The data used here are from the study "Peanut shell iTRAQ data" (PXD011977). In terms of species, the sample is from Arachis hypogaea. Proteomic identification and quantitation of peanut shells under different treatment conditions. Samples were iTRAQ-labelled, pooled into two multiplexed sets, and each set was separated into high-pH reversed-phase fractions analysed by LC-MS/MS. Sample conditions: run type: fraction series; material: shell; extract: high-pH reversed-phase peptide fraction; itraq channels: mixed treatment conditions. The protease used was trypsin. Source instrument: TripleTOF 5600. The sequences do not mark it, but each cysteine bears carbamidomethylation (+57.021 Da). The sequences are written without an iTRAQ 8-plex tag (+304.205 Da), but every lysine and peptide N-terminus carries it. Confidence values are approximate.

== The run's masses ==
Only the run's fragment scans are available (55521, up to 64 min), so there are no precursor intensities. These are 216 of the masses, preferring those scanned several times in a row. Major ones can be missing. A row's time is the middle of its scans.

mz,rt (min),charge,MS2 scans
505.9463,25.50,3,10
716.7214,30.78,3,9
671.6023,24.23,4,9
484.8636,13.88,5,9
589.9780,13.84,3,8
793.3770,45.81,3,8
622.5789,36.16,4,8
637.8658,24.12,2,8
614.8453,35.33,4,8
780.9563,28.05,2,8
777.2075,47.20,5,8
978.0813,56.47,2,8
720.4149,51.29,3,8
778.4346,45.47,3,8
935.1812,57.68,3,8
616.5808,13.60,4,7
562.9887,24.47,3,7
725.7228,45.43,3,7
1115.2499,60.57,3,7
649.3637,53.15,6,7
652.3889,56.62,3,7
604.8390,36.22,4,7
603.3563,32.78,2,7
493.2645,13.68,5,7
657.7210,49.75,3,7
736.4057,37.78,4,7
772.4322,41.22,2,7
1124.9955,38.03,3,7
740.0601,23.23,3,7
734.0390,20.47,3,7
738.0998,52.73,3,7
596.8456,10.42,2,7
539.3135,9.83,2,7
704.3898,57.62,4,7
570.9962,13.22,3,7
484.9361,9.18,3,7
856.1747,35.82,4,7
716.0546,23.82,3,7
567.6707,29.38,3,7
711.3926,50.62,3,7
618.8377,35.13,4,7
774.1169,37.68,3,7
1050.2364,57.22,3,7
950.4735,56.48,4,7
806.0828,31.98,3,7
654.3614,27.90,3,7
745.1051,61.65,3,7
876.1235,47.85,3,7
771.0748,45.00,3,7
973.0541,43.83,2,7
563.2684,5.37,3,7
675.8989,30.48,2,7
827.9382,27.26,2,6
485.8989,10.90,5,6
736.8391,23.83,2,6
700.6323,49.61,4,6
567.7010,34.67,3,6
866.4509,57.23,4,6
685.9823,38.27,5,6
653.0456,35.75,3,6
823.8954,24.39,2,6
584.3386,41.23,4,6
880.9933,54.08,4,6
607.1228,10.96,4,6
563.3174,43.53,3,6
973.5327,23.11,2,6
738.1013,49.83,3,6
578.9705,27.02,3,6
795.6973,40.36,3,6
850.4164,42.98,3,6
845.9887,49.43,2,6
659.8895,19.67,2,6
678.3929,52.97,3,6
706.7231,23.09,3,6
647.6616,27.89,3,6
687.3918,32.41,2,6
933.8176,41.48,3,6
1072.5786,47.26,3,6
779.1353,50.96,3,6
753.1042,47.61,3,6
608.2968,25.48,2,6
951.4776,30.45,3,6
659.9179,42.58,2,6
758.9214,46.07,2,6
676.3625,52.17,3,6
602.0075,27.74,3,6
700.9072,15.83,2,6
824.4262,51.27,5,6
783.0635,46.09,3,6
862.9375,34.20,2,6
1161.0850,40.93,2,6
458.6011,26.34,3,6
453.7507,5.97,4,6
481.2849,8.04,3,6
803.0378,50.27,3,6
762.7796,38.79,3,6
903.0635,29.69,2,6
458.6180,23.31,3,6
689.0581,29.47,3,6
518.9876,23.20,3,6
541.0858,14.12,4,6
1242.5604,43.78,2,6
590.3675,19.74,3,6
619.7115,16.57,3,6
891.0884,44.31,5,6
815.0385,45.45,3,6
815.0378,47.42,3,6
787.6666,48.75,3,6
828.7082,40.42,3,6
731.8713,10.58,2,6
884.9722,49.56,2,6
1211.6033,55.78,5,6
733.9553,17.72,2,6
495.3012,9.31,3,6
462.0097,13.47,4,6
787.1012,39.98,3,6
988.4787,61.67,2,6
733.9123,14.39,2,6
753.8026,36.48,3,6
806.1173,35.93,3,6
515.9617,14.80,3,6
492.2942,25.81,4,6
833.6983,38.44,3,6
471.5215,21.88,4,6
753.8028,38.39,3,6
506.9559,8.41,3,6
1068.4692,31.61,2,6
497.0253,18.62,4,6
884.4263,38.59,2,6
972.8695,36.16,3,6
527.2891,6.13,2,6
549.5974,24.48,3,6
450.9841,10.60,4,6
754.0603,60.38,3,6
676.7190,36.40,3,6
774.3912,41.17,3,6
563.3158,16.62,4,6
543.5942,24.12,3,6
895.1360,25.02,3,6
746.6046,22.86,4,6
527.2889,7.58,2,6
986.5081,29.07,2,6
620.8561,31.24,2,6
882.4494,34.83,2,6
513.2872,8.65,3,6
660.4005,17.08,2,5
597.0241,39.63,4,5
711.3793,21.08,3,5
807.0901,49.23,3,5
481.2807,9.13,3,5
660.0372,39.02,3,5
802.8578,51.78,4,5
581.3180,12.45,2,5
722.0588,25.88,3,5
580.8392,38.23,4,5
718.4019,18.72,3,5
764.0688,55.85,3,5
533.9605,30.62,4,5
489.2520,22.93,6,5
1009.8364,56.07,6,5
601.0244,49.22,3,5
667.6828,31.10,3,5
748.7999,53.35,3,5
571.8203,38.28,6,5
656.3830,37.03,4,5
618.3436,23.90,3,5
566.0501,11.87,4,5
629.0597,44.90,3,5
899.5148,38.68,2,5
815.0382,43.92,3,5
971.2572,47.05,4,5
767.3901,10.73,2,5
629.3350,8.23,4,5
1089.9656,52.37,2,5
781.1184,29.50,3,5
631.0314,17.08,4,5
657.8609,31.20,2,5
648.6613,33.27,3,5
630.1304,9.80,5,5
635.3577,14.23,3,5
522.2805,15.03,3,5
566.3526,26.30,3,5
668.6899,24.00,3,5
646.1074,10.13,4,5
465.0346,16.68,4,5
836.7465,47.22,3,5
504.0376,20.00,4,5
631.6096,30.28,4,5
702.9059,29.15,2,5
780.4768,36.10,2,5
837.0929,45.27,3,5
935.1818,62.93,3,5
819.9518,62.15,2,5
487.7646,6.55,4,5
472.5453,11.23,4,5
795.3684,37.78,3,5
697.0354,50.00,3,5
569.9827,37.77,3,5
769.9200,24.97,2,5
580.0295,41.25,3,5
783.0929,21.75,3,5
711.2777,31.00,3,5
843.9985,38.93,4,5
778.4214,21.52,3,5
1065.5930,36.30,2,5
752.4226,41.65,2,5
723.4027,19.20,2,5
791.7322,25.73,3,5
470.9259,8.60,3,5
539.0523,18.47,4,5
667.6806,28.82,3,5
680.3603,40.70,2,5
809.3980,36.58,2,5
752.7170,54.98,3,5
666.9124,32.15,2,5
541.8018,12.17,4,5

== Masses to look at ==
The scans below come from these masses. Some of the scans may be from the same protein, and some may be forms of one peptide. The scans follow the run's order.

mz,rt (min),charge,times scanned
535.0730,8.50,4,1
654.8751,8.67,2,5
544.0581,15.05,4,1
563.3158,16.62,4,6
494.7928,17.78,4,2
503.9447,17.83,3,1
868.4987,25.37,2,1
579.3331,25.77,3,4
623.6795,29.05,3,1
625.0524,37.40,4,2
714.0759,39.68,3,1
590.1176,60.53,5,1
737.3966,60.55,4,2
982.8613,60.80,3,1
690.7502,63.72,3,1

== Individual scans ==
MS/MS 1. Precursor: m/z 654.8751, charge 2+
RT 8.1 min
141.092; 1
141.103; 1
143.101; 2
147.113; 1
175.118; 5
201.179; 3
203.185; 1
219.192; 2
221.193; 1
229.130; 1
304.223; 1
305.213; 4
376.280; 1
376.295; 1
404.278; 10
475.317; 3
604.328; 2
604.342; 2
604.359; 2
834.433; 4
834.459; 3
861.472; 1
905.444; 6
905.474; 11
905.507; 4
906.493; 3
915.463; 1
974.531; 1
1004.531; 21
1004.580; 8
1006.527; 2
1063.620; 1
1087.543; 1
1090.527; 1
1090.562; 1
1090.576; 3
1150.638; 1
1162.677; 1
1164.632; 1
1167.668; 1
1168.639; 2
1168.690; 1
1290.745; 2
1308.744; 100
ID: VATESSLAAR
Match probability: 90%
Ions assigned:
141.092; 1 (?)
141.103; 1 (?)
143.101; 2 (?)
147.113; 1 (?)
175.118; 5 (y1)
201.179; 3 (?)
203.185; 1 (?)
219.192; 2 (?)
221.193; 1 (?)
229.130; 1 (y2-NH3)
304.223; 1 (?)
305.213; 4 (cleaved tag)
376.280; 1 (a1)
376.295; 1 (?)
404.278; 10 (b1)
475.317; 3 (b2)
604.328; 2 (?)
604.342; 2 (y6)
604.359; 2 (?)
834.433; 4 (y8)
834.459; 3 (?)
861.472; 1 (b6-H2O)
905.444; 6 (?)
905.474; 11 (y9)
905.507; 4 (?)
906.493; 3 (?)
915.463; 1 (?)
974.531; 1 (b7-H2O)
1004.531; 21 (?)
1004.580; 8 (?)
1006.527; 2 (?)
1063.620; 1 (?)
1087.543; 1 (?)
1090.527; 1 (?)
1090.562; 1 (?)
1090.576; 3 (?)
1150.638; 1 (?)
1162.677; 1 (?)
1164.632; 1 (?)
1167.668; 1 (?)
1168.639; 2 (?)
1168.690; 1 (?)
1290.745; 2 (?)
1308.744; 100 (parent)

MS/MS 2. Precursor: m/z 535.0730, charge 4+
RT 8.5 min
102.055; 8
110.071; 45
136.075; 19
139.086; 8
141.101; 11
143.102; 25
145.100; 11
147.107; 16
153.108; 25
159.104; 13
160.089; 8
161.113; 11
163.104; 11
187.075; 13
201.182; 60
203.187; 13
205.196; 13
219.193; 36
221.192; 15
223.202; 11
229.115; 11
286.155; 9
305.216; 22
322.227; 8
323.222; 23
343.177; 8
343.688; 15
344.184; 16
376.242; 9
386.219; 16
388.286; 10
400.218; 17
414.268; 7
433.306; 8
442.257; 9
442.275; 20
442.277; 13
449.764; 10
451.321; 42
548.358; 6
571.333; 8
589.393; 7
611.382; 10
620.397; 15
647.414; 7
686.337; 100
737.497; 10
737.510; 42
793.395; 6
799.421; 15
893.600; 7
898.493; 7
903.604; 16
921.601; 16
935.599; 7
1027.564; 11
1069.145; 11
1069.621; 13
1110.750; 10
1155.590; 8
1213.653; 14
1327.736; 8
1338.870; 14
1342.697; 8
ID: HEDIVEQVKK
Match probability: 99%
Ions assigned:
102.055; 8 (immonium E)
110.071; 45 (immonium H)
136.075; 19 (?)
139.086; 8 (?)
141.101; 11 (?)
143.102; 25 (?)
145.100; 11 (?)
147.107; 16 (?)
153.108; 25 (?)
159.104; 13 (?)
160.089; 8 (?)
161.113; 11 (?)
163.104; 11 (?)
187.075; 13 (?)
201.182; 60 (?)
203.187; 13 (?)
205.196; 13 (?)
219.193; 36 (?)
221.192; 15 (?)
223.202; 11 (?)
229.115; 11 (?)
286.155; 9 (b2(2+))
305.216; 22 (?)
322.227; 8 (?)
323.222; 23 (?)
343.177; 8 (?)
343.688; 15 (?)
344.184; 16 (?)
376.242; 9 (?)
386.219; 16 (?)
388.286; 10 (?)
400.218; 17 (b4(2+))
414.268; 7 (a1)
433.306; 8 (y1-H2O)
442.257; 9 (?)
442.275; 20 (b1)
442.277; 13 (?)
449.764; 10 (?)
451.321; 42 (y1)
548.358; 6 (?)
571.333; 8 (?)
589.393; 7 (?)
611.382; 10 (y5-H2O(2+))
620.397; 15 (y5(2+))
647.414; 7 (?)
686.337; 100 (b3)
737.497; 10 (?)
737.510; 42 (?)
793.395; 6 (?)
799.421; 15 (b4)
893.600; 7 (?)
898.493; 7 (b5)
903.604; 16 (?)
921.601; 16 (?)
935.599; 7 (?)
1027.564; 11 (?)
1069.145; 11 (parent(2+))
1069.621; 13 (?)
1110.750; 10 (y4)
1155.590; 8 (b7)
1213.653; 14 (?)
1327.736; 8 (?)
1338.870; 14 (y6)
1342.697; 8 (?)

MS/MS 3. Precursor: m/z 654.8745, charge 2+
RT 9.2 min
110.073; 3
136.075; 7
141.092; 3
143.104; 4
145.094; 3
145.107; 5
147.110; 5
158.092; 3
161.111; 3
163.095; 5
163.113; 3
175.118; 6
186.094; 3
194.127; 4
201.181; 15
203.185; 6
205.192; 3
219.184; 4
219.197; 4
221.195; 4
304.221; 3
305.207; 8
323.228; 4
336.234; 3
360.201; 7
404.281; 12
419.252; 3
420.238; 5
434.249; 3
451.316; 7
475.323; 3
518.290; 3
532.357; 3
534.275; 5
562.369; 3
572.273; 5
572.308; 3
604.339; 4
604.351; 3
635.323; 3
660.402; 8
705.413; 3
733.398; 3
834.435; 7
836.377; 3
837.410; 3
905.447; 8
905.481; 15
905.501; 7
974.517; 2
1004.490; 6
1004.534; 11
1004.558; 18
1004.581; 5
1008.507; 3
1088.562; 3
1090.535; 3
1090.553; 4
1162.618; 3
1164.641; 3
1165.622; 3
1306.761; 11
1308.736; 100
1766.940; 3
Same precursor as scan 1. The peaks in common include scan 1's b1, b2, y1, y6, y8 and y9.
ID: VATESSLAAR
Match probability: 90%
Ions assigned:
110.073; 3 (?)
136.075; 7 (?)
141.092; 3 (?)
143.104; 4 (?)
145.094; 3 (?)
145.107; 5 (?)
147.110; 5 (?)
158.092; 3 (y1-NH3)
161.111; 3 (?)
163.095; 5 (?)
163.113; 3 (?)
175.118; 6 (y1)
186.094; 3 (?)
194.127; 4 (?)
201.181; 15 (?)
203.185; 6 (?)
205.192; 3 (?)
219.184; 4 (?)
219.197; 4 (?)
221.195; 4 (?)
304.221; 3 (?)
305.207; 8 (?)
323.228; 4 (?)
336.234; 3 (?)
360.201; 7 (?)
404.281; 12 (b1)
419.252; 3 (?)
420.238; 5 (?)
434.249; 3 (?)
451.316; 7 (?)
475.323; 3 (b2)
518.290; 3 (?)
532.357; 3 (?)
534.275; 5 (?)
562.369; 3 (?)
572.273; 5 (?)
572.308; 3 (?)
604.339; 4 (y6)
604.351; 3 (?)
635.323; 3 (?)
660.402; 8 (?)
705.413; 3 (b4)
733.398; 3 (y7)
834.435; 7 (y8)
836.377; 3 (?)
837.410; 3 (?)
905.447; 8 (?)
905.481; 15 (y9)
905.501; 7 (?)
974.517; 2 (?)
1004.490; 6 (?)
1004.534; 11 (?)
1004.558; 18 (?)
1004.581; 5 (?)
1008.507; 3 (?)
1088.562; 3 (?)
1090.535; 3 (?)
1090.553; 4 (?)
1162.618; 3 (?)
1164.641; 3 (?)
1165.622; 3 (?)
1306.761; 11 (?)
1308.736; 100 (?)
1766.940; 3 (?)

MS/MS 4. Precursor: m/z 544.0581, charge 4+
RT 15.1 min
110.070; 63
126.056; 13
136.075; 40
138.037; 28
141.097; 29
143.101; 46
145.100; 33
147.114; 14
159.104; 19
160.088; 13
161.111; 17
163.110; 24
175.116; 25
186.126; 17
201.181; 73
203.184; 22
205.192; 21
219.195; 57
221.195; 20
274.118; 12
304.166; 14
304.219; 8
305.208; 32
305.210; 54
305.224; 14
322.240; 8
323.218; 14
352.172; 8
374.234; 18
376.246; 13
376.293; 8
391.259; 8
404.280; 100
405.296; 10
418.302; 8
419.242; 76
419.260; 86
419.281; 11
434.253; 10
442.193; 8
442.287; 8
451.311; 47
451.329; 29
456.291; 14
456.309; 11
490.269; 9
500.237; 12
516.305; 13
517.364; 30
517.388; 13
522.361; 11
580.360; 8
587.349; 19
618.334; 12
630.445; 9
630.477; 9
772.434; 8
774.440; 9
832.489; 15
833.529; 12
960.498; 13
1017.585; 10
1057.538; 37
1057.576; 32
ID: VILSDANVPGEGEHK
Match probability: 98%
Ions assigned:
110.070; 63 (immonium H)
126.056; 13 (?)
136.075; 40 (?)
138.037; 28 (?)
141.097; 29 (?)
143.101; 46 (?)
145.100; 33 (?)
147.114; 14 (?)
159.104; 19 (?)
160.088; 13 (?)
161.111; 17 (?)
163.110; 24 (?)
175.116; 25 (?)
186.126; 17 (?)
201.181; 73 (?)
203.184; 22 (?)
205.192; 21 (?)
219.195; 57 (?)
221.195; 20 (?)
274.118; 12 (?)
304.166; 14 (?)
304.219; 8 (?)
305.208; 32 (?)
305.210; 54 (cleaved tag)
305.224; 14 (?)
322.240; 8 (?)
323.218; 14 (?)
352.172; 8 (?)
374.234; 18 (?)
376.246; 13 (?)
376.293; 8 (?)
391.259; 8 (?)
404.280; 100 (b1)
405.296; 10 (?)
418.302; 8 (?)
419.242; 76 (?)
419.260; 86 (?)
419.281; 11 (?)
434.253; 10 (?)
442.193; 8 (?)
442.287; 8 (?)
451.311; 47 (y1)
451.329; 29 (?)
456.291; 14 (?)
456.309; 11 (?)
490.269; 9 (?)
500.237; 12 (?)
516.305; 13 (?)
517.364; 30 (b2)
517.388; 13 (?)
522.361; 11 (?)
580.360; 8 (?)
587.349; 19 (?)
618.334; 12 (?)
630.445; 9 (b3)
630.477; 9 (?)
772.434; 8 (?)
774.440; 9 (y4)
832.489; 15 (?)
833.529; 12 (?)
960.498; 13 (y6)
1017.585; 10 (b7)
1057.538; 37 (?)
1057.576; 32 (?)

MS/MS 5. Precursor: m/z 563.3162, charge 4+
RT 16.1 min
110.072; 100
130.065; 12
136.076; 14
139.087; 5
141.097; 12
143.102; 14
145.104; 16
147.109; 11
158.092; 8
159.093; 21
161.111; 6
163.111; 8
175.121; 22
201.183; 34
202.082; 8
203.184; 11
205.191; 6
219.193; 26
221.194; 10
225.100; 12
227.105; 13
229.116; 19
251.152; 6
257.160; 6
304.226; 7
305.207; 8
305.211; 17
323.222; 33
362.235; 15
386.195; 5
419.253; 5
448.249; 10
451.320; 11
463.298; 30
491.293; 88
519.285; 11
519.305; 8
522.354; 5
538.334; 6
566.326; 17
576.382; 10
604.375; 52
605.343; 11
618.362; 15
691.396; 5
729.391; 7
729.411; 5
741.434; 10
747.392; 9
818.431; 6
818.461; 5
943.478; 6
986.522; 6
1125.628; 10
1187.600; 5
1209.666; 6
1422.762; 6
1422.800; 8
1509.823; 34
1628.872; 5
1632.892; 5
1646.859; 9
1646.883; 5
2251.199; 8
ID: WLHAGVFVPEDPFK
Match probability: 90%
Ions assigned:
110.072; 100 (immonium H)
130.065; 12 (?)
136.076; 14 (?)
139.087; 5 (?)
141.097; 12 (?)
143.102; 14 (?)
145.104; 16 (?)
147.109; 11 (?)
158.092; 8 (?)
159.093; 21 (immonium W)
161.111; 6 (?)
163.111; 8 (?)
175.121; 22 (?)
201.183; 34 (?)
202.082; 8 (?)
203.184; 11 (?)
205.191; 6 (?)
219.193; 26 (?)
221.194; 10 (?)
225.100; 12 (?)
227.105; 13 (?)
229.116; 19 (?)
251.152; 6 (int LH)
257.160; 6 (?)
304.226; 7 (?)
305.207; 8 (?)
305.211; 17 (cleaved tag)
323.222; 33 (?)
362.235; 15 (?)
386.195; 5 (?)
419.253; 5 (?)
448.249; 10 (?)
451.320; 11 (y1)
463.298; 30 (a1)
491.293; 88 (b1)
519.285; 11 (?)
519.305; 8 (?)
522.354; 5 (?)
538.334; 6 (?)
566.326; 17 (?)
576.382; 10 (a2)
604.375; 52 (b2)
605.343; 11 (?)
618.362; 15 (?)
691.396; 5 (?)
729.391; 7 (?)
729.411; 5 (?)
741.434; 10 (b3)
747.392; 9 (?)
818.431; 6 (?)
818.461; 5 (?)
943.478; 6 (?)
986.522; 6 (?)
1125.628; 10 (parent(2+))
1187.600; 5 (?)
1209.666; 6 (?)
1422.762; 6 (?)
1422.800; 8 (?)
1509.823; 34 (y11)
1628.872; 5 (y12-H2O)
1632.892; 5 (?)
1646.859; 9 (?)
1646.883; 5 (y12)
2251.199; 8 (?)

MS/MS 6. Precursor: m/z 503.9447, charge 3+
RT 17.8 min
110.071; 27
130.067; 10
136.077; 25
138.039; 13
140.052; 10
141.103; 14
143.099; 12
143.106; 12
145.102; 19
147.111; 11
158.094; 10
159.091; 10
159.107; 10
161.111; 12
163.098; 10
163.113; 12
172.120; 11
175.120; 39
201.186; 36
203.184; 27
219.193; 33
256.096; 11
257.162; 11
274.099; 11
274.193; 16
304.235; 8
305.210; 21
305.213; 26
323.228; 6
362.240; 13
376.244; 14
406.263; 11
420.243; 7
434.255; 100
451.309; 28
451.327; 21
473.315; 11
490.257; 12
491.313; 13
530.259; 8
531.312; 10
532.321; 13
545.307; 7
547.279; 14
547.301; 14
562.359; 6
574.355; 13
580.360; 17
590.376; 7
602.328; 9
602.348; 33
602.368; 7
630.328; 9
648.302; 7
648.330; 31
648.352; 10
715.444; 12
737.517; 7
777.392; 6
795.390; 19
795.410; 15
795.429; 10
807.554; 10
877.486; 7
ID: EPAIFTGSEVR
Match probability: 99%
Ions assigned:
110.071; 27 (?)
130.067; 10 (?)
136.077; 25 (?)
138.039; 13 (?)
140.052; 10 (?)
141.103; 14 (?)
143.099; 12 (?)
143.106; 12 (?)
145.102; 19 (?)
147.111; 11 (?)
158.094; 10 (y1-NH3)
159.091; 10 (?)
159.107; 10 (?)
161.111; 12 (?)
163.098; 10 (?)
163.113; 12 (?)
172.120; 11 (?)
175.120; 39 (y1)
201.186; 36 (?)
203.184; 27 (?)
219.193; 33 (?)
256.096; 11 (?)
257.162; 11 (y2-NH3)
274.099; 11 (?)
274.193; 16 (?)
304.235; 8 (?)
305.210; 21 (?)
305.213; 26 (cleaved tag)
323.228; 6 (?)
362.240; 13 (?)
376.244; 14 (?)
406.263; 11 (a1)
420.243; 7 (?)
434.255; 100 (b1)
451.309; 28 (?)
451.327; 21 (?)
473.315; 11 (?)
490.257; 12 (y4)
491.313; 13 (?)
530.259; 8 (y5-NH3)
531.312; 10 (b2)
532.321; 13 (?)
545.307; 7 (?)
547.279; 14 (y5)
547.301; 14 (?)
562.359; 6 (?)
574.355; 13 (a3)
580.360; 17 (?)
590.376; 7 (?)
602.328; 9 (?)
602.348; 33 (b3)
602.368; 7 (?)
630.328; 9 (y6-H2O)
648.302; 7 (?)
648.330; 31 (y6)
648.352; 10 (?)
715.444; 12 (?)
737.517; 7 (?)
777.392; 6 (y7-H2O)
795.390; 19 (y7)
795.410; 15 (?)
795.429; 10 (?)
807.554; 10 (?)
877.486; 7 (?)

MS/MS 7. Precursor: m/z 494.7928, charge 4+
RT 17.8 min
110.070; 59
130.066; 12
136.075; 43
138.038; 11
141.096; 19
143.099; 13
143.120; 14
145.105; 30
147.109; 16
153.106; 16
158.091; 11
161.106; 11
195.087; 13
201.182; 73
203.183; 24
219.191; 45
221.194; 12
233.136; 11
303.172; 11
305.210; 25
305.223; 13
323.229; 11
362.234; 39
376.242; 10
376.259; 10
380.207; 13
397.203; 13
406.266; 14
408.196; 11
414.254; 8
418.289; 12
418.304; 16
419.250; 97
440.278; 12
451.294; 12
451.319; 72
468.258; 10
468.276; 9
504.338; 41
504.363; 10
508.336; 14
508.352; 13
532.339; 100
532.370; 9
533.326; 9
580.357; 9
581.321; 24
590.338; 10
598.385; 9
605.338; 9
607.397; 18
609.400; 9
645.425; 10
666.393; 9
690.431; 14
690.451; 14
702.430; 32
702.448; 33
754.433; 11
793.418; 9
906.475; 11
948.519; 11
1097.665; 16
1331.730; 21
ID: GGILGLGGVGHM(+15.99)GVK
Match probability: 99%
Ions assigned:
110.070; 59 (immonium H)
130.066; 12 (?)
136.075; 43 (?)
138.038; 11 (?)
141.096; 19 (?)
143.099; 13 (?)
143.120; 14 (?)
145.105; 30 (?)
147.109; 16 (?)
153.106; 16 (?)
158.091; 11 (?)
161.106; 11 (?)
195.087; 13 (int GH)
201.182; 73 (?)
203.183; 24 (?)
219.191; 45 (?)
221.194; 12 (?)
233.136; 11 (?)
303.172; 11 (?)
305.210; 25 (cleaved tag)
305.223; 13 (?)
323.229; 11 (?)
362.234; 39 (b1)
376.242; 10 (?)
376.259; 10 (?)
380.207; 13 (?)
397.203; 13 (?)
406.266; 14 (?)
408.196; 11 (?)
414.254; 8 (?)
418.289; 12 (?)
418.304; 16 (?)
419.250; 97 (b2)
440.278; 12 (?)
451.294; 12 (?)
451.319; 72 (y1)
468.258; 10 (?)
468.276; 9 (?)
504.338; 41 (a3)
504.363; 10 (?)
508.336; 14 (?)
508.352; 13 (?)
532.339; 100 (b3)
532.370; 9 (?)
533.326; 9 (?)
580.357; 9 (?)
581.321; 24 (y9(2+))
590.338; 10 (?)
598.385; 9 (?)
605.338; 9 (?)
607.397; 18 (y3)
609.400; 9 (?)
645.425; 10 (b4)
666.393; 9 (?)
690.431; 14 (?)
690.451; 14 (?)
702.430; 32 (?)
702.448; 33 (b5)
754.433; 11 (y4)
793.418; 9 (?)
906.475; 11 (?)
948.519; 11 (y6)
1097.665; 16 (?)
1331.730; 21 (y11)

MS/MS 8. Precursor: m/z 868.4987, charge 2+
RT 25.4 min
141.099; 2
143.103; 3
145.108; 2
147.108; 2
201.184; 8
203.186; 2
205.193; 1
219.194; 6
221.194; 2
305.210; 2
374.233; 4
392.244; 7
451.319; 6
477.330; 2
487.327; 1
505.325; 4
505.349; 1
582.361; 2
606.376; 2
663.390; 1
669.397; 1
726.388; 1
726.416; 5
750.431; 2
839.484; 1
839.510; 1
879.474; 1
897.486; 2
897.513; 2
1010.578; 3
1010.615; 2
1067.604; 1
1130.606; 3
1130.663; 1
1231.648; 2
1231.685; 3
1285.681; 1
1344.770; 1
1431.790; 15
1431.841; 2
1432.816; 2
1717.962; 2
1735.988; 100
ID: SITGSFIGSMK
Match probability: 99%
Ions assigned:
141.099; 2 (?)
143.103; 3 (?)
145.108; 2 (?)
147.108; 2 (?)
201.184; 8 (?)
203.186; 2 (?)
205.193; 1 (?)
219.194; 6 (?)
221.194; 2 (?)
305.210; 2 (cleaved tag)
374.233; 4 (?)
392.244; 7 (b1)
451.319; 6 (y1)
477.330; 2 (a2)
487.327; 1 (b2-H2O)
505.325; 4 (b2)
505.349; 1 (?)
582.361; 2 (y2)
606.376; 2 (b3)
663.390; 1 (b4)
669.397; 1 (y3)
726.388; 1 (?)
726.416; 5 (y4)
750.431; 2 (b5)
839.484; 1 (y5)
839.510; 1 (?)
879.474; 1 (b6-H2O)
897.486; 2 (b6)
897.513; 2 (?)
1010.578; 3 (b7)
1010.615; 2 (?)
1067.604; 1 (b8)
1130.606; 3 (y8)
1130.663; 1 (?)
1231.648; 2 (y9)
1231.685; 3 (?)
1285.681; 1 (b10)
1344.770; 1 (y10)
1431.790; 15 (?)
1431.841; 2 (?)
1432.816; 2 (?)
1717.962; 2 (?)
1735.988; 100 (parent)

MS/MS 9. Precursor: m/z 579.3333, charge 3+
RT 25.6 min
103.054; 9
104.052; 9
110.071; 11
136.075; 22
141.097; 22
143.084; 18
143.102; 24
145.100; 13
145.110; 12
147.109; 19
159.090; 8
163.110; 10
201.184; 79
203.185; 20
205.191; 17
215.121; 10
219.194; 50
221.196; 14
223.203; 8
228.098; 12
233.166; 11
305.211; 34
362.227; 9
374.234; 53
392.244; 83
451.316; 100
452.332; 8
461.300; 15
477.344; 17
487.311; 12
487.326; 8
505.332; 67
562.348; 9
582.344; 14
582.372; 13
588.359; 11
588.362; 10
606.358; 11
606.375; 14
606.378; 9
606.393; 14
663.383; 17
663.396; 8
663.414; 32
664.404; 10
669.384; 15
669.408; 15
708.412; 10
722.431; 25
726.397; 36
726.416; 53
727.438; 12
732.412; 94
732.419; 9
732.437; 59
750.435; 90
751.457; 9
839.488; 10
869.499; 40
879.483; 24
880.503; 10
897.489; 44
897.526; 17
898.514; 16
The same neutral mass as scan 8, in a different charge state and at about the same time. Recurring here: scan 8's b3, b4, b5, b6, y1, y3, y4 and y5.
ID: SITGSFIGSMK
Match probability: 99%
Ions assigned:
103.054; 9 (?)
104.052; 9 (immonium M)
110.071; 11 (?)
136.075; 22 (?)
141.097; 22 (?)
143.084; 18 (?)
143.102; 24 (?)
145.100; 13 (?)
145.110; 12 (?)
147.109; 19 (?)
159.090; 8 (?)
163.110; 10 (?)
201.184; 79 (?)
203.185; 20 (?)
205.191; 17 (?)
215.121; 10 (?)
219.194; 50 (?)
221.196; 14 (?)
223.203; 8 (?)
228.098; 12 (?)
233.166; 11 (?)
305.211; 34 (cleaved tag)
362.227; 9 (?)
374.234; 53 (?)
392.244; 83 (b1)
451.316; 100 (y1)
452.332; 8 (?)
461.300; 15 (?)
477.344; 17 (?)
487.311; 12 (b2-H2O)
487.326; 8 (?)
505.332; 67 (b2)
562.348; 9 (?)
582.344; 14 (?)
582.372; 13 (?)
588.359; 11 (?)
588.362; 10 (b3-H2O)
606.358; 11 (?)
606.375; 14 (?)
606.378; 9 (b3)
606.393; 14 (?)
663.383; 17 (?)
663.396; 8 (b4)
663.414; 32 (?)
664.404; 10 (?)
669.384; 15 (y3)
669.408; 15 (?)
708.412; 10 (y4-H2O)
722.431; 25 (a5)
726.397; 36 (?)
726.416; 53 (y4)
727.438; 12 (?)
732.412; 94 (?)
732.419; 9 (b5-H2O)
732.437; 59 (?)
750.435; 90 (b5)
751.457; 9 (?)
839.488; 10 (y5)
869.499; 40 (a6)
879.483; 24 (b6-H2O)
880.503; 10 (?)
897.489; 44 (b6)
897.526; 17 (?)
898.514; 16 (?)

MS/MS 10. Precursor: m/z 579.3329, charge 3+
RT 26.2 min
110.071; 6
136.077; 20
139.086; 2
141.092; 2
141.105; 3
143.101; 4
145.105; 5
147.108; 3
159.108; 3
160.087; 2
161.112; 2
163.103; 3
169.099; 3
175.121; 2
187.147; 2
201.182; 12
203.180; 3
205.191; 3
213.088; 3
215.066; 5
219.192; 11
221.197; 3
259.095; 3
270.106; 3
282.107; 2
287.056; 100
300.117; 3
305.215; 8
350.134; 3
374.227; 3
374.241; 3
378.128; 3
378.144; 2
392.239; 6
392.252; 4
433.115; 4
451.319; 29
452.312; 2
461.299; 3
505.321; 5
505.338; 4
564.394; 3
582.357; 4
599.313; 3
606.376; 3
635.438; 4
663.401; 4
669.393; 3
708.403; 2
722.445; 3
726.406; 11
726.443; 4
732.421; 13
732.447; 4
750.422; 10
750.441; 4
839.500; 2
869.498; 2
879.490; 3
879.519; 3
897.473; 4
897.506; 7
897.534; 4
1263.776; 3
The same precursor as scan 9. Recurring here: scan 9's b3, b4, b5, b6, y1, y3, y4 and y5.
ID: SITGSFIGSMK
Match probability: 99%
Ions assigned:
110.071; 6 (?)
136.077; 20 (?)
139.086; 2 (?)
141.092; 2 (?)
141.105; 3 (?)
143.101; 4 (?)
145.105; 5 (?)
147.108; 3 (?)
159.108; 3 (?)
160.087; 2 (?)
161.112; 2 (?)
163.103; 3 (?)
169.099; 3 (?)
175.121; 2 (?)
187.147; 2 (?)
201.182; 12 (?)
203.180; 3 (?)
205.191; 3 (?)
213.088; 3 (?)
215.066; 5 (?)
219.192; 11 (?)
221.197; 3 (?)
259.095; 3 (?)
270.106; 3 (?)
282.107; 2 (?)
287.056; 100 (?)
300.117; 3 (?)
305.215; 8 (cleaved tag)
350.134; 3 (?)
374.227; 3 (?)
374.241; 3 (?)
378.128; 3 (?)
378.144; 2 (?)
392.239; 6 (b1)
392.252; 4 (?)
433.115; 4 (?)
451.319; 29 (y1)
452.312; 2 (?)
461.299; 3 (?)
505.321; 5 (b2)
505.338; 4 (?)
564.394; 3 (?)
582.357; 4 (y2)
599.313; 3 (?)
606.376; 3 (b3)
635.438; 4 (?)
663.401; 4 (b4)
669.393; 3 (y3)
708.403; 2 (y4-H2O)
722.445; 3 (?)
726.406; 11 (y4)
726.443; 4 (?)
732.421; 13 (b5-H2O)
732.447; 4 (?)
750.422; 10 (b5)
750.441; 4 (?)
839.500; 2 (y5)
869.498; 2 (a6)
879.490; 3 (b6-H2O)
879.519; 3 (?)
897.473; 4 (?)
897.506; 7 (b6)
897.534; 4 (?)
1263.776; 3 (?)

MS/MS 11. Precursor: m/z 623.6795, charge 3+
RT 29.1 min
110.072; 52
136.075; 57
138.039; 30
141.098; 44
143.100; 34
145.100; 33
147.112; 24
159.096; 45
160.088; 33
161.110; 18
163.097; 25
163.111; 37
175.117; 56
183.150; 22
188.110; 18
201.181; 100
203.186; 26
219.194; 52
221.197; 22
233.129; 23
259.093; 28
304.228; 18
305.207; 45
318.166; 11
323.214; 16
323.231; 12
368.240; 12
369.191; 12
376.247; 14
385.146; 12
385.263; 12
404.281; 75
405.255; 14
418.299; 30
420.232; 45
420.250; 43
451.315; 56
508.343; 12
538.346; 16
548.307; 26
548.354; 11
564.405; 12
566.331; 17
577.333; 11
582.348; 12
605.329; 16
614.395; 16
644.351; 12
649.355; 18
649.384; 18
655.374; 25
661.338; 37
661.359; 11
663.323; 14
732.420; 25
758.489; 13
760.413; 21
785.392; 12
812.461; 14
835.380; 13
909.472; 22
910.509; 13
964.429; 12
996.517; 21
ID: DPSGVLSPYTYPLR
Match probability: 99%
Ions assigned:
110.072; 52 (?)
136.075; 57 (immonium Y)
138.039; 30 (?)
141.098; 44 (?)
143.100; 34 (?)
145.100; 33 (?)
147.112; 24 (?)
159.096; 45 (?)
160.088; 33 (?)
161.110; 18 (?)
163.097; 25 (?)
163.111; 37 (?)
175.117; 56 (y1)
183.150; 22 (?)
188.110; 18 (?)
201.181; 100 (?)
203.186; 26 (?)
219.194; 52 (?)
221.197; 22 (?)
233.129; 23 (?)
259.093; 28 (?)
304.228; 18 (?)
305.207; 45 (cleaved tag)
318.166; 11 (?)
323.214; 16 (?)
323.231; 12 (?)
368.240; 12 (?)
369.191; 12 (?)
376.247; 14 (?)
385.146; 12 (?)
385.263; 12 (y3)
404.281; 75 (?)
405.255; 14 (?)
418.299; 30 (?)
420.232; 45 (b1)
420.250; 43 (?)
451.315; 56 (?)
508.343; 12 (?)
538.346; 16 (?)
548.307; 26 (y4)
548.354; 11 (?)
564.405; 12 (?)
566.331; 17 (?)
577.333; 11 (?)
582.348; 12 (?)
605.329; 16 (?)
614.395; 16 (?)
644.351; 12 (?)
649.355; 18 (y5)
649.384; 18 (?)
655.374; 25 (?)
661.338; 37 (b4)
661.359; 11 (?)
663.323; 14 (?)
732.420; 25 (?)
758.489; 13 (?)
760.413; 21 (b5)
785.392; 12 (?)
812.461; 14 (?)
835.380; 13 (?)
909.472; 22 (y7)
910.509; 13 (?)
964.429; 12 (?)
996.517; 21 (y8)

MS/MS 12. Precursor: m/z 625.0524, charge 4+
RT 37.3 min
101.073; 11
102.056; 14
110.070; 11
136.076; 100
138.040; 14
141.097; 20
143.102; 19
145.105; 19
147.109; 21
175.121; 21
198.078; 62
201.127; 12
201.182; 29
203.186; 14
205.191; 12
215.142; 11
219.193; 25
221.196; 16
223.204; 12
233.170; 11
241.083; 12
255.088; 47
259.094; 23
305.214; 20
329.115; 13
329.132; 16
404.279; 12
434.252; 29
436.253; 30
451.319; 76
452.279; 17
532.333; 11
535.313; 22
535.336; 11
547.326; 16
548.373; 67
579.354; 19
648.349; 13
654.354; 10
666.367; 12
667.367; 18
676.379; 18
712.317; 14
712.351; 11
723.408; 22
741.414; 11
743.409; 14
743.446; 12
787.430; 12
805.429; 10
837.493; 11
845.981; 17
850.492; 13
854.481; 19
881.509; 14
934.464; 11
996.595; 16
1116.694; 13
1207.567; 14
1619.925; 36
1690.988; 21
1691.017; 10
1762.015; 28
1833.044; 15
ID: ELEEEIENMGGHLN(+0.98)AYTSR
Match probability: 40%
Ions assigned:
101.073; 11 (?)
102.056; 14 (?)
110.070; 11 (immonium H)
136.076; 100 (immonium Y)
138.040; 14 (?)
141.097; 20 (?)
143.102; 19 (?)
145.105; 19 (?)
147.109; 21 (?)
175.121; 21 (y1)
198.078; 62 (?)
201.127; 12 (?)
201.182; 29 (?)
203.186; 14 (?)
205.191; 12 (?)
215.142; 11 (?)
219.193; 25 (?)
221.196; 16 (?)
223.204; 12 (?)
233.170; 11 (?)
241.083; 12 (?)
255.088; 47 (?)
259.094; 23 (?)
305.214; 20 (cleaved tag)
329.115; 13 (?)
329.132; 16 (?)
404.279; 12 (?)
434.252; 29 (b1)
436.253; 30 (?)
451.319; 76 (?)
452.279; 17 (?)
532.333; 11 (?)
535.313; 22 (?)
535.336; 11 (?)
547.326; 16 (?)
548.373; 67 (?)
579.354; 19 (?)
648.349; 13 (?)
654.354; 10 (?)
666.367; 12 (?)
667.367; 18 (?)
676.379; 18 (b3)
712.317; 14 (y6)
712.351; 11 (?)
723.408; 22 (?)
741.414; 11 (?)
743.409; 14 (?)
743.446; 12 (?)
787.430; 12 (b4-H2O)
805.429; 10 (b4)
837.493; 11 (?)
845.981; 17 (?)
850.492; 13 (?)
854.481; 19 (?)
881.509; 14 (?)
934.464; 11 (b5)
996.595; 16 (?)
1116.694; 13 (?)
1207.567; 14 (y11)
1619.925; 36 (?)
1690.988; 21 (?)
1691.017; 10 (?)
1762.015; 28 (?)
1833.044; 15 (?)

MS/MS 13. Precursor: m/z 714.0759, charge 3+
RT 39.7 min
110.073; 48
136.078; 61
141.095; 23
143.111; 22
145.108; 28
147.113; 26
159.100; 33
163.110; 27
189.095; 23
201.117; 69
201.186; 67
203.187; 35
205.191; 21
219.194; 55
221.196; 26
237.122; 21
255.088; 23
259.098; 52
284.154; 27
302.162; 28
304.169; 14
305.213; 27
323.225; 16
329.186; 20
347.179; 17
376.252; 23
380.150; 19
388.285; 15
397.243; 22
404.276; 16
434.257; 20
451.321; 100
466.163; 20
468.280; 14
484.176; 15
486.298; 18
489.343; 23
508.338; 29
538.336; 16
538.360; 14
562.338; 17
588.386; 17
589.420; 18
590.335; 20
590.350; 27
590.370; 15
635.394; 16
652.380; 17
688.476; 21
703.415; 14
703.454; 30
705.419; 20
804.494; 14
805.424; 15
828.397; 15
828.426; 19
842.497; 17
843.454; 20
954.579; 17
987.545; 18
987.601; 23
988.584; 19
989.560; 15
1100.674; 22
ID: VGEIVGAGLLVGCCK
Match probability: 90%
Ions assigned:
110.073; 48 (?)
136.078; 61 (?)
141.095; 23 (?)
143.111; 22 (?)
145.108; 28 (?)
147.113; 26 (?)
159.100; 33 (?)
163.110; 27 (?)
189.095; 23 (?)
201.117; 69 (?)
201.186; 67 (?)
203.187; 35 (?)
205.191; 21 (?)
219.194; 55 (?)
221.196; 26 (?)
237.122; 21 (?)
255.088; 23 (?)
259.098; 52 (?)
284.154; 27 (?)
302.162; 28 (?)
304.169; 14 (?)
305.213; 27 (cleaved tag)
323.225; 16 (?)
329.186; 20 (?)
347.179; 17 (?)
376.252; 23 (?)
380.150; 19 (?)
388.285; 15 (?)
397.243; 22 (?)
404.276; 16 (b1)
434.257; 20 (?)
451.321; 100 (y1)
466.163; 20 (?)
468.280; 14 (?)
484.176; 15 (?)
486.298; 18 (?)
489.343; 23 (?)
508.338; 29 (?)
538.336; 16 (?)
538.360; 14 (?)
562.338; 17 (?)
588.386; 17 (?)
589.420; 18 (?)
590.335; 20 (?)
590.350; 27 (b3)
590.370; 15 (?)
635.394; 16 (?)
652.380; 17 (?)
688.476; 21 (?)
703.415; 14 (b4)
703.454; 30 (?)
705.419; 20 (?)
804.494; 14 (?)
805.424; 15 (?)
828.397; 15 (y4)
828.426; 19 (?)
842.497; 17 (?)
843.454; 20 (?)
954.579; 17 (?)
987.545; 18 (?)
987.601; 23 (?)
988.584; 19 (?)
989.560; 15 (?)
1100.674; 22 (b9)

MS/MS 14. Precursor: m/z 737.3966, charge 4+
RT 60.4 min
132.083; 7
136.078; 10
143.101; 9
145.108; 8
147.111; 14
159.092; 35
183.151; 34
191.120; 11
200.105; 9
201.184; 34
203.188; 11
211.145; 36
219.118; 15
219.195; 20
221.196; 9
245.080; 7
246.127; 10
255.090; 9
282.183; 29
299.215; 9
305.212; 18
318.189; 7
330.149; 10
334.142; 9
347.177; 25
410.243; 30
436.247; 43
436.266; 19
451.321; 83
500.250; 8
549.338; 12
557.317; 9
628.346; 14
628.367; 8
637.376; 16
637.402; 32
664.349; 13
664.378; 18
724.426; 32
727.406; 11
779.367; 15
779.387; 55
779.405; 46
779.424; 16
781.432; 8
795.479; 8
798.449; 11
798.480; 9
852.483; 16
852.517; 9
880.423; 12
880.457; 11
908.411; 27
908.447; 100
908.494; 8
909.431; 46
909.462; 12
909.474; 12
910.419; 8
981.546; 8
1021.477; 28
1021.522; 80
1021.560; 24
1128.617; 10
ID: MLDDEIPLAQFAVAFEGASWK
Match probability: 99%
Ions assigned:
132.083; 7 (?)
136.078; 10 (?)
143.101; 9 (?)
145.108; 8 (?)
147.111; 14 (?)
159.092; 35 (immonium W)
183.151; 34 (?)
191.120; 11 (?)
200.105; 9 (?)
201.184; 34 (?)
203.188; 11 (?)
211.145; 36 (?)
219.118; 15 (?)
219.195; 20 (?)
221.196; 9 (?)
245.080; 7 (?)
246.127; 10 (?)
255.090; 9 (?)
282.183; 29 (int PLA)
299.215; 9 (?)
305.212; 18 (cleaved tag)
318.189; 7 (?)
330.149; 10 (?)
334.142; 9 (int FEG)
347.177; 25 (?)
410.243; 30 (int PLAQ)
436.247; 43 (b1)
436.266; 19 (?)
451.321; 83 (y1)
500.250; 8 (?)
549.338; 12 (b2)
557.317; 9 (?)
628.346; 14 (int PLAQFA)
628.367; 8 (?)
637.376; 16 (?)
637.402; 32 (y2)
664.349; 13 (?)
664.378; 18 (?)
724.426; 32 (y3)
727.406; 11 (?)
779.367; 15 (?)
779.387; 55 (b4)
779.405; 46 (?)
779.424; 16 (?)
781.432; 8 (?)
795.479; 8 (y4)
798.449; 11 (?)
798.480; 9 (?)
852.483; 16 (y5)
852.517; 9 (?)
880.423; 12 (?)
880.457; 11 (?)
908.411; 27 (?)
908.447; 100 (b5)
908.494; 8 (?)
909.431; 46 (?)
909.462; 12 (?)
909.474; 12 (?)
910.419; 8 (?)
981.546; 8 (y6)
1021.477; 28 (?)
1021.522; 80 (b6)
1021.560; 24 (?)
1128.617; 10 (y7)

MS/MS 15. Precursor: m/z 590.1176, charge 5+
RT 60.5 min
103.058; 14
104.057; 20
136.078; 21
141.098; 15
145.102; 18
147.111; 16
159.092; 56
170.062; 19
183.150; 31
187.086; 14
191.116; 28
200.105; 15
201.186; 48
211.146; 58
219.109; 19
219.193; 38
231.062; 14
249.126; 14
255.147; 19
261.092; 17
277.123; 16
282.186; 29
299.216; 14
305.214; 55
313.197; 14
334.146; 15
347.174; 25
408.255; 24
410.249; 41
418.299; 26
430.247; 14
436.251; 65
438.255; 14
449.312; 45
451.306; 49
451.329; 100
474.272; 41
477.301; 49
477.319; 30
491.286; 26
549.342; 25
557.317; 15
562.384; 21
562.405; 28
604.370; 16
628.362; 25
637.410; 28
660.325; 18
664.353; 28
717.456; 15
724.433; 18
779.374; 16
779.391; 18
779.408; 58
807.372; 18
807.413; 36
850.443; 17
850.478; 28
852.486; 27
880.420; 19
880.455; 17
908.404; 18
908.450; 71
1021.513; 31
Same neutral mass as scan 14, at another charge and at about the same time. Shared peaks include scan 14's b1, b2, b4, b5, b6, y2, y3 and y5.
ID: MLDDEIPLAQFAVAFEGASWK
Match probability: 90%
Ions assigned:
103.058; 14 (?)
104.057; 20 (?)
136.078; 21 (?)
141.098; 15 (?)
145.102; 18 (?)
147.111; 16 (?)
159.092; 56 (immonium W)
170.062; 19 (?)
183.150; 31 (?)
187.086; 14 (?)
191.116; 28 (?)
200.105; 15 (?)
201.186; 48 (?)
211.146; 58 (?)
219.109; 19 (?)
219.193; 38 (?)
231.062; 14 (?)
249.126; 14 (?)
255.147; 19 (?)
261.092; 17 (?)
277.123; 16 (?)
282.186; 29 (?)
299.216; 14 (?)
305.214; 55 (cleaved tag)
313.197; 14 (?)
334.146; 15 (?)
347.174; 25 (int AQF)
408.255; 24 (a1)
410.249; 41 (?)
418.299; 26 (?)
430.247; 14 (?)
436.251; 65 (b1)
438.255; 14 (?)
449.312; 45 (?)
451.306; 49 (?)
451.329; 100 (?)
474.272; 41 (?)
477.301; 49 (?)
477.319; 30 (?)
491.286; 26 (?)
549.342; 25 (b2)
557.317; 15 (?)
562.384; 21 (?)
562.405; 28 (?)
604.370; 16 (?)
628.362; 25 (?)
637.410; 28 (y2)
660.325; 18 (?)
664.353; 28 (b3)
717.456; 15 (?)
724.433; 18 (y3)
779.374; 16 (?)
779.391; 18 (b4)
779.408; 58 (?)
807.372; 18 (?)
807.413; 36 (?)
850.443; 17 (?)
850.478; 28 (?)
852.486; 27 (y5)
880.420; 19 (?)
880.455; 17 (?)
908.404; 18 (?)
908.450; 71 (b5)
1021.513; 31 (b6)

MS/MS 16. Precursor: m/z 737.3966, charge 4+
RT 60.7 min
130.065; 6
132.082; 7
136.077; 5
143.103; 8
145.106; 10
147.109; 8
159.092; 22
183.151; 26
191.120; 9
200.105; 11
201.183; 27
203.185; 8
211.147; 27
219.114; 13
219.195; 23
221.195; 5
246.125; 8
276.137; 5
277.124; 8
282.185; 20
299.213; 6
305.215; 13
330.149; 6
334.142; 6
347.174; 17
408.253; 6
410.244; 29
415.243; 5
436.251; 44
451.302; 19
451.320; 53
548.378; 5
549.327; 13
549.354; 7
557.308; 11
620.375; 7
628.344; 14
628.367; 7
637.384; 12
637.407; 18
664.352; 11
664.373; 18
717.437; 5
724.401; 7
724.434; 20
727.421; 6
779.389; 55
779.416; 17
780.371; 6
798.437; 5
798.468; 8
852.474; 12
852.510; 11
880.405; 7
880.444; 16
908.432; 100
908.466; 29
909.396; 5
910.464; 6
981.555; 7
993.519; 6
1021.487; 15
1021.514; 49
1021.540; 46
Same precursor as scan 14 and at about the same time. Shared peaks include that scan's b2, b4, b5, b6, y1, y2, y3 and y5.
ID: MLDDEIPLAQFAVAFEGASWK
Match probability: 99%
Ions assigned:
130.065; 6 (?)
132.082; 7 (?)
136.077; 5 (?)
143.103; 8 (?)
145.106; 10 (?)
147.109; 8 (?)
159.092; 22 (immonium W)
183.151; 26 (?)
191.120; 9 (?)
200.105; 11 (?)
201.183; 27 (?)
203.185; 8 (?)
211.147; 27 (?)
219.114; 13 (int FA)
219.195; 23 (?)
221.195; 5 (?)
246.125; 8 (?)
276.137; 5 (?)
277.124; 8 (?)
282.185; 20 (?)
299.213; 6 (?)
305.215; 13 (?)
330.149; 6 (?)
334.142; 6 (?)
347.174; 17 (?)
408.253; 6 (a1)
410.244; 29 (?)
415.243; 5 (?)
436.251; 44 (b1)
451.302; 19 (?)
451.320; 53 (y1)
548.378; 5 (?)
549.327; 13 (b2)
549.354; 7 (?)
557.308; 11 (int PLAQF)
620.375; 7 (y2-NH3)
628.344; 14 (int PLAQFA)
628.367; 7 (?)
637.384; 12 (?)
637.407; 18 (y2)
664.352; 11 (?)
664.373; 18 (b3)
717.437; 5 (?)
724.401; 7 (?)
724.434; 20 (y3)
727.421; 6 (?)
779.389; 55 (b4)
779.416; 17 (?)
780.371; 6 (?)
798.437; 5 (?)
798.468; 8 (?)
852.474; 12 (y5)
852.510; 11 (?)
880.405; 7 (?)
880.444; 16 (?)
908.432; 100 (b5)
908.466; 29 (?)
909.396; 5 (?)
910.464; 6 (?)
981.555; 7 (?)
993.519; 6 (a6)
1021.487; 15 (?)
1021.514; 49 (b6)
1021.540; 46 (?)

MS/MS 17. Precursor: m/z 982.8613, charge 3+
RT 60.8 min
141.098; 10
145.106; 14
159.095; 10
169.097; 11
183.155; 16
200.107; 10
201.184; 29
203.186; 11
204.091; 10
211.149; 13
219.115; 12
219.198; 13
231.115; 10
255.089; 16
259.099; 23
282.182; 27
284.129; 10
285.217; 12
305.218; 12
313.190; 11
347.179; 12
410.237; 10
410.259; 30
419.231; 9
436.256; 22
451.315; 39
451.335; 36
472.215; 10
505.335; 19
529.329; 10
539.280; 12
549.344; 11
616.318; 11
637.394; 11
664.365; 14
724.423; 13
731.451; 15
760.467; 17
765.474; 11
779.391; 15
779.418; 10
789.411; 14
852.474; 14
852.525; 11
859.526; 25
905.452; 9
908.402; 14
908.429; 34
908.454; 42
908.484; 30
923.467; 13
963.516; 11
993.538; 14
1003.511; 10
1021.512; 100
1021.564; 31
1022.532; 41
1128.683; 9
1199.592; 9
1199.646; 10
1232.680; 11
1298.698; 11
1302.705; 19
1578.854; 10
The same neutral mass as scan 14, in a different charge state and at about the same time. Recurring here: that scan's b2, b4, b5, b6, y1, y2, y3 and y5.
ID: MLDDEIPLAQFAVAFEGASWK
Match probability: 99%
Ions assigned:
141.098; 10 (?)
145.106; 14 (?)
159.095; 10 (?)
169.097; 11 (?)
183.155; 16 (?)
200.107; 10 (?)
201.184; 29 (?)
203.186; 11 (?)
204.091; 10 (?)
211.149; 13 (?)
219.115; 12 (?)
219.198; 13 (?)
231.115; 10 (?)
255.089; 16 (?)
259.099; 23 (?)
282.182; 27 (int PLA)
284.129; 10 (?)
285.217; 12 (?)
305.218; 12 (?)
313.190; 11 (?)
347.179; 12 (?)
410.237; 10 (int PLAQ)
410.259; 30 (?)
419.231; 9 (?)
436.256; 22 (b1)
451.315; 39 (y1)
451.335; 36 (?)
472.215; 10 (?)
505.335; 19 (?)
529.329; 10 (?)
539.280; 12 (?)
549.344; 11 (b2)
616.318; 11 (?)
637.394; 11 (y2)
664.365; 14 (b3)
724.423; 13 (y3)
731.451; 15 (?)
760.467; 17 (?)
765.474; 11 (?)
779.391; 15 (b4)
779.418; 10 (?)
789.411; 14 (?)
852.474; 14 (y5)
852.525; 11 (?)
859.526; 25 (?)
905.452; 9 (?)
908.402; 14 (?)
908.429; 34 (b5)
908.454; 42 (?)
908.484; 30 (?)
923.467; 13 (?)
963.516; 11 (y15(2+))
993.538; 14 (?)
1003.511; 10 (b6-H2O)
1021.512; 100 (b6)
1021.564; 31 (?)
1022.532; 41 (?)
1128.683; 9 (?)
1199.592; 9 (y19(2+))
1199.646; 10 (y8)
1232.680; 11 (?)
1298.698; 11 (y9)
1302.705; 19 (b9)
1578.854; 10 (?)

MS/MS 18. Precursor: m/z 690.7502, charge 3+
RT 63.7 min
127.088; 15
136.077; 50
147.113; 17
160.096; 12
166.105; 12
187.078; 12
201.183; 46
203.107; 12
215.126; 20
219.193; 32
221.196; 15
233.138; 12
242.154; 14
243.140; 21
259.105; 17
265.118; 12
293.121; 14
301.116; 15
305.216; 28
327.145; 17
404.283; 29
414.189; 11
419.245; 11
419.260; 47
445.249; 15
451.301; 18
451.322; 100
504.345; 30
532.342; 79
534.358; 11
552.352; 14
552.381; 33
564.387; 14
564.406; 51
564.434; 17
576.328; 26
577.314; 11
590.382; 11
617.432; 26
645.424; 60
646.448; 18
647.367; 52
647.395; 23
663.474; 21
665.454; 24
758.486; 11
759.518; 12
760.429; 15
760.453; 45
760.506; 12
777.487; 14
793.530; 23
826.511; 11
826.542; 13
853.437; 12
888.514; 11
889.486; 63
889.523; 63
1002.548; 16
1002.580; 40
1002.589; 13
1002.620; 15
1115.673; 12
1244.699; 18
ID: VGDAIEILEYVLK
Match probability: 99%
Ions assigned:
127.088; 15 (?)
136.077; 50 (immonium Y)
147.113; 17 (?)
160.096; 12 (?)
166.105; 12 (?)
187.078; 12 (?)
201.183; 46 (?)
203.107; 12 (?)
215.126; 20 (?)
219.193; 32 (?)
221.196; 15 (?)
233.138; 12 (?)
242.154; 14 (?)
243.140; 21 (?)
259.105; 17 (?)
265.118; 12 (?)
293.121; 14 (?)
301.116; 15 (?)
305.216; 28 (cleaved tag)
327.145; 17 (?)
404.283; 29 (b1)
414.189; 11 (?)
419.245; 11 (?)
419.260; 47 (?)
445.249; 15 (?)
451.301; 18 (?)
451.322; 100 (y1)
504.345; 30 (?)
532.342; 79 (?)
534.358; 11 (?)
552.352; 14 (?)
552.381; 33 (?)
564.387; 14 (?)
564.406; 51 (y2)
564.434; 17 (?)
576.328; 26 (b3)
577.314; 11 (?)
590.382; 11 (?)
617.432; 26 (?)
645.424; 60 (?)
646.448; 18 (y3-NH3)
647.367; 52 (b4)
647.395; 23 (y8-NH3(2+))
663.474; 21 (y3)
665.454; 24 (?)
758.486; 11 (?)
759.518; 12 (?)
760.429; 15 (?)
760.453; 45 (b5)
760.506; 12 (?)
777.487; 14 (?)
793.530; 23 (?)
826.511; 11 (?)
826.542; 13 (y4)
853.437; 12 (?)
888.514; 11 (?)
889.486; 63 (b6)
889.523; 63 (?)
1002.548; 16 (?)
1002.580; 40 (b7)
1002.589; 13 (?)
1002.620; 15 (?)
1115.673; 12 (b8)
1244.699; 18 (b9)

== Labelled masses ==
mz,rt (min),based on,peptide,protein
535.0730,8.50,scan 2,HEDIVEQVKK,mitochondrial processing peptidase (A0A445CG04)
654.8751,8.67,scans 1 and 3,VATESSLAAR,mitochondrial processing peptidase (A0A445CG04)
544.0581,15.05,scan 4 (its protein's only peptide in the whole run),VILSDANVPGEGEHK,5'-3' exoribonuclease (A0A444YGA3) (rests on one peptide)
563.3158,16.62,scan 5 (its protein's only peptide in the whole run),WLHAGVFVPEDPFK,Cytochrome P450 (A0A445BWL8) (rests on one peptide)
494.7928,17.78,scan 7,GGILGLGGVGHM(+15.99)GVK,Putative cinnamyl alcohol dehydrogenase (A0A444XVB0)
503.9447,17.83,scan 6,EPAIFTGSEVR,mitochondrial processing peptidase (A0A445CG04)
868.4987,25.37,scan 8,SITGSFIGSMK,Putative cinnamyl alcohol dehydrogenase (A0A444XVB0)
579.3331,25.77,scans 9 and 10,SITGSFIGSMK,Putative cinnamyl alcohol dehydrogenase (A0A444XVB0)
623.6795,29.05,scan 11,DPSGVLSPYTYPLR,Putative cinnamyl alcohol dehydrogenase (A0A444XVB0)
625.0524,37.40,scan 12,ELEEEIENMGGHLN(+0.98)AYTSR (only a guess),"mitochondrial processing peptidase (A0A445CG04), if the peptide is right"
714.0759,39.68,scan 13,VGEIVGAGLLVGCCK,Putative cinnamyl alcohol dehydrogenase (A0A444XVB0)
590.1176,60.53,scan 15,MLDDEIPLAQFAVAFEGASWK,mitochondrial processing peptidase (A0A445CG04)
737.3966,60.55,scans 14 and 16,MLDDEIPLAQFAVAFEGASWK,mitochondrial processing peptidase (A0A445CG04)
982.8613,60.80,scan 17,MLDDEIPLAQFAVAFEGASWK,mitochondrial processing peptidase (A0A445CG04)
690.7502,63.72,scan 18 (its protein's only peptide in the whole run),VGDAIEILEYVLK,Uncharacterized protein (A0A444ZZY8) (rests on one peptide)

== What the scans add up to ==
- Scans 1, 2, 3, 6, 14, 15, 16 and 17: 4 peptides of mitochondrial processing peptidase (Ahy_A07g036377, A0A445CG04). These scans cover residues 107-116, 288-297 and 316-347 of its 530 residues. Scan 12 may belong here too.
- Scans 7, 8, 9, 10, 11 and 13: 4 peptides of Putative cinnamyl alcohol dehydrogenase (Ahy_B09g099967, A0A444XVB0). These scans cover residues 17-30, 87-101, 184-198 and 294-304 of its 357 residues.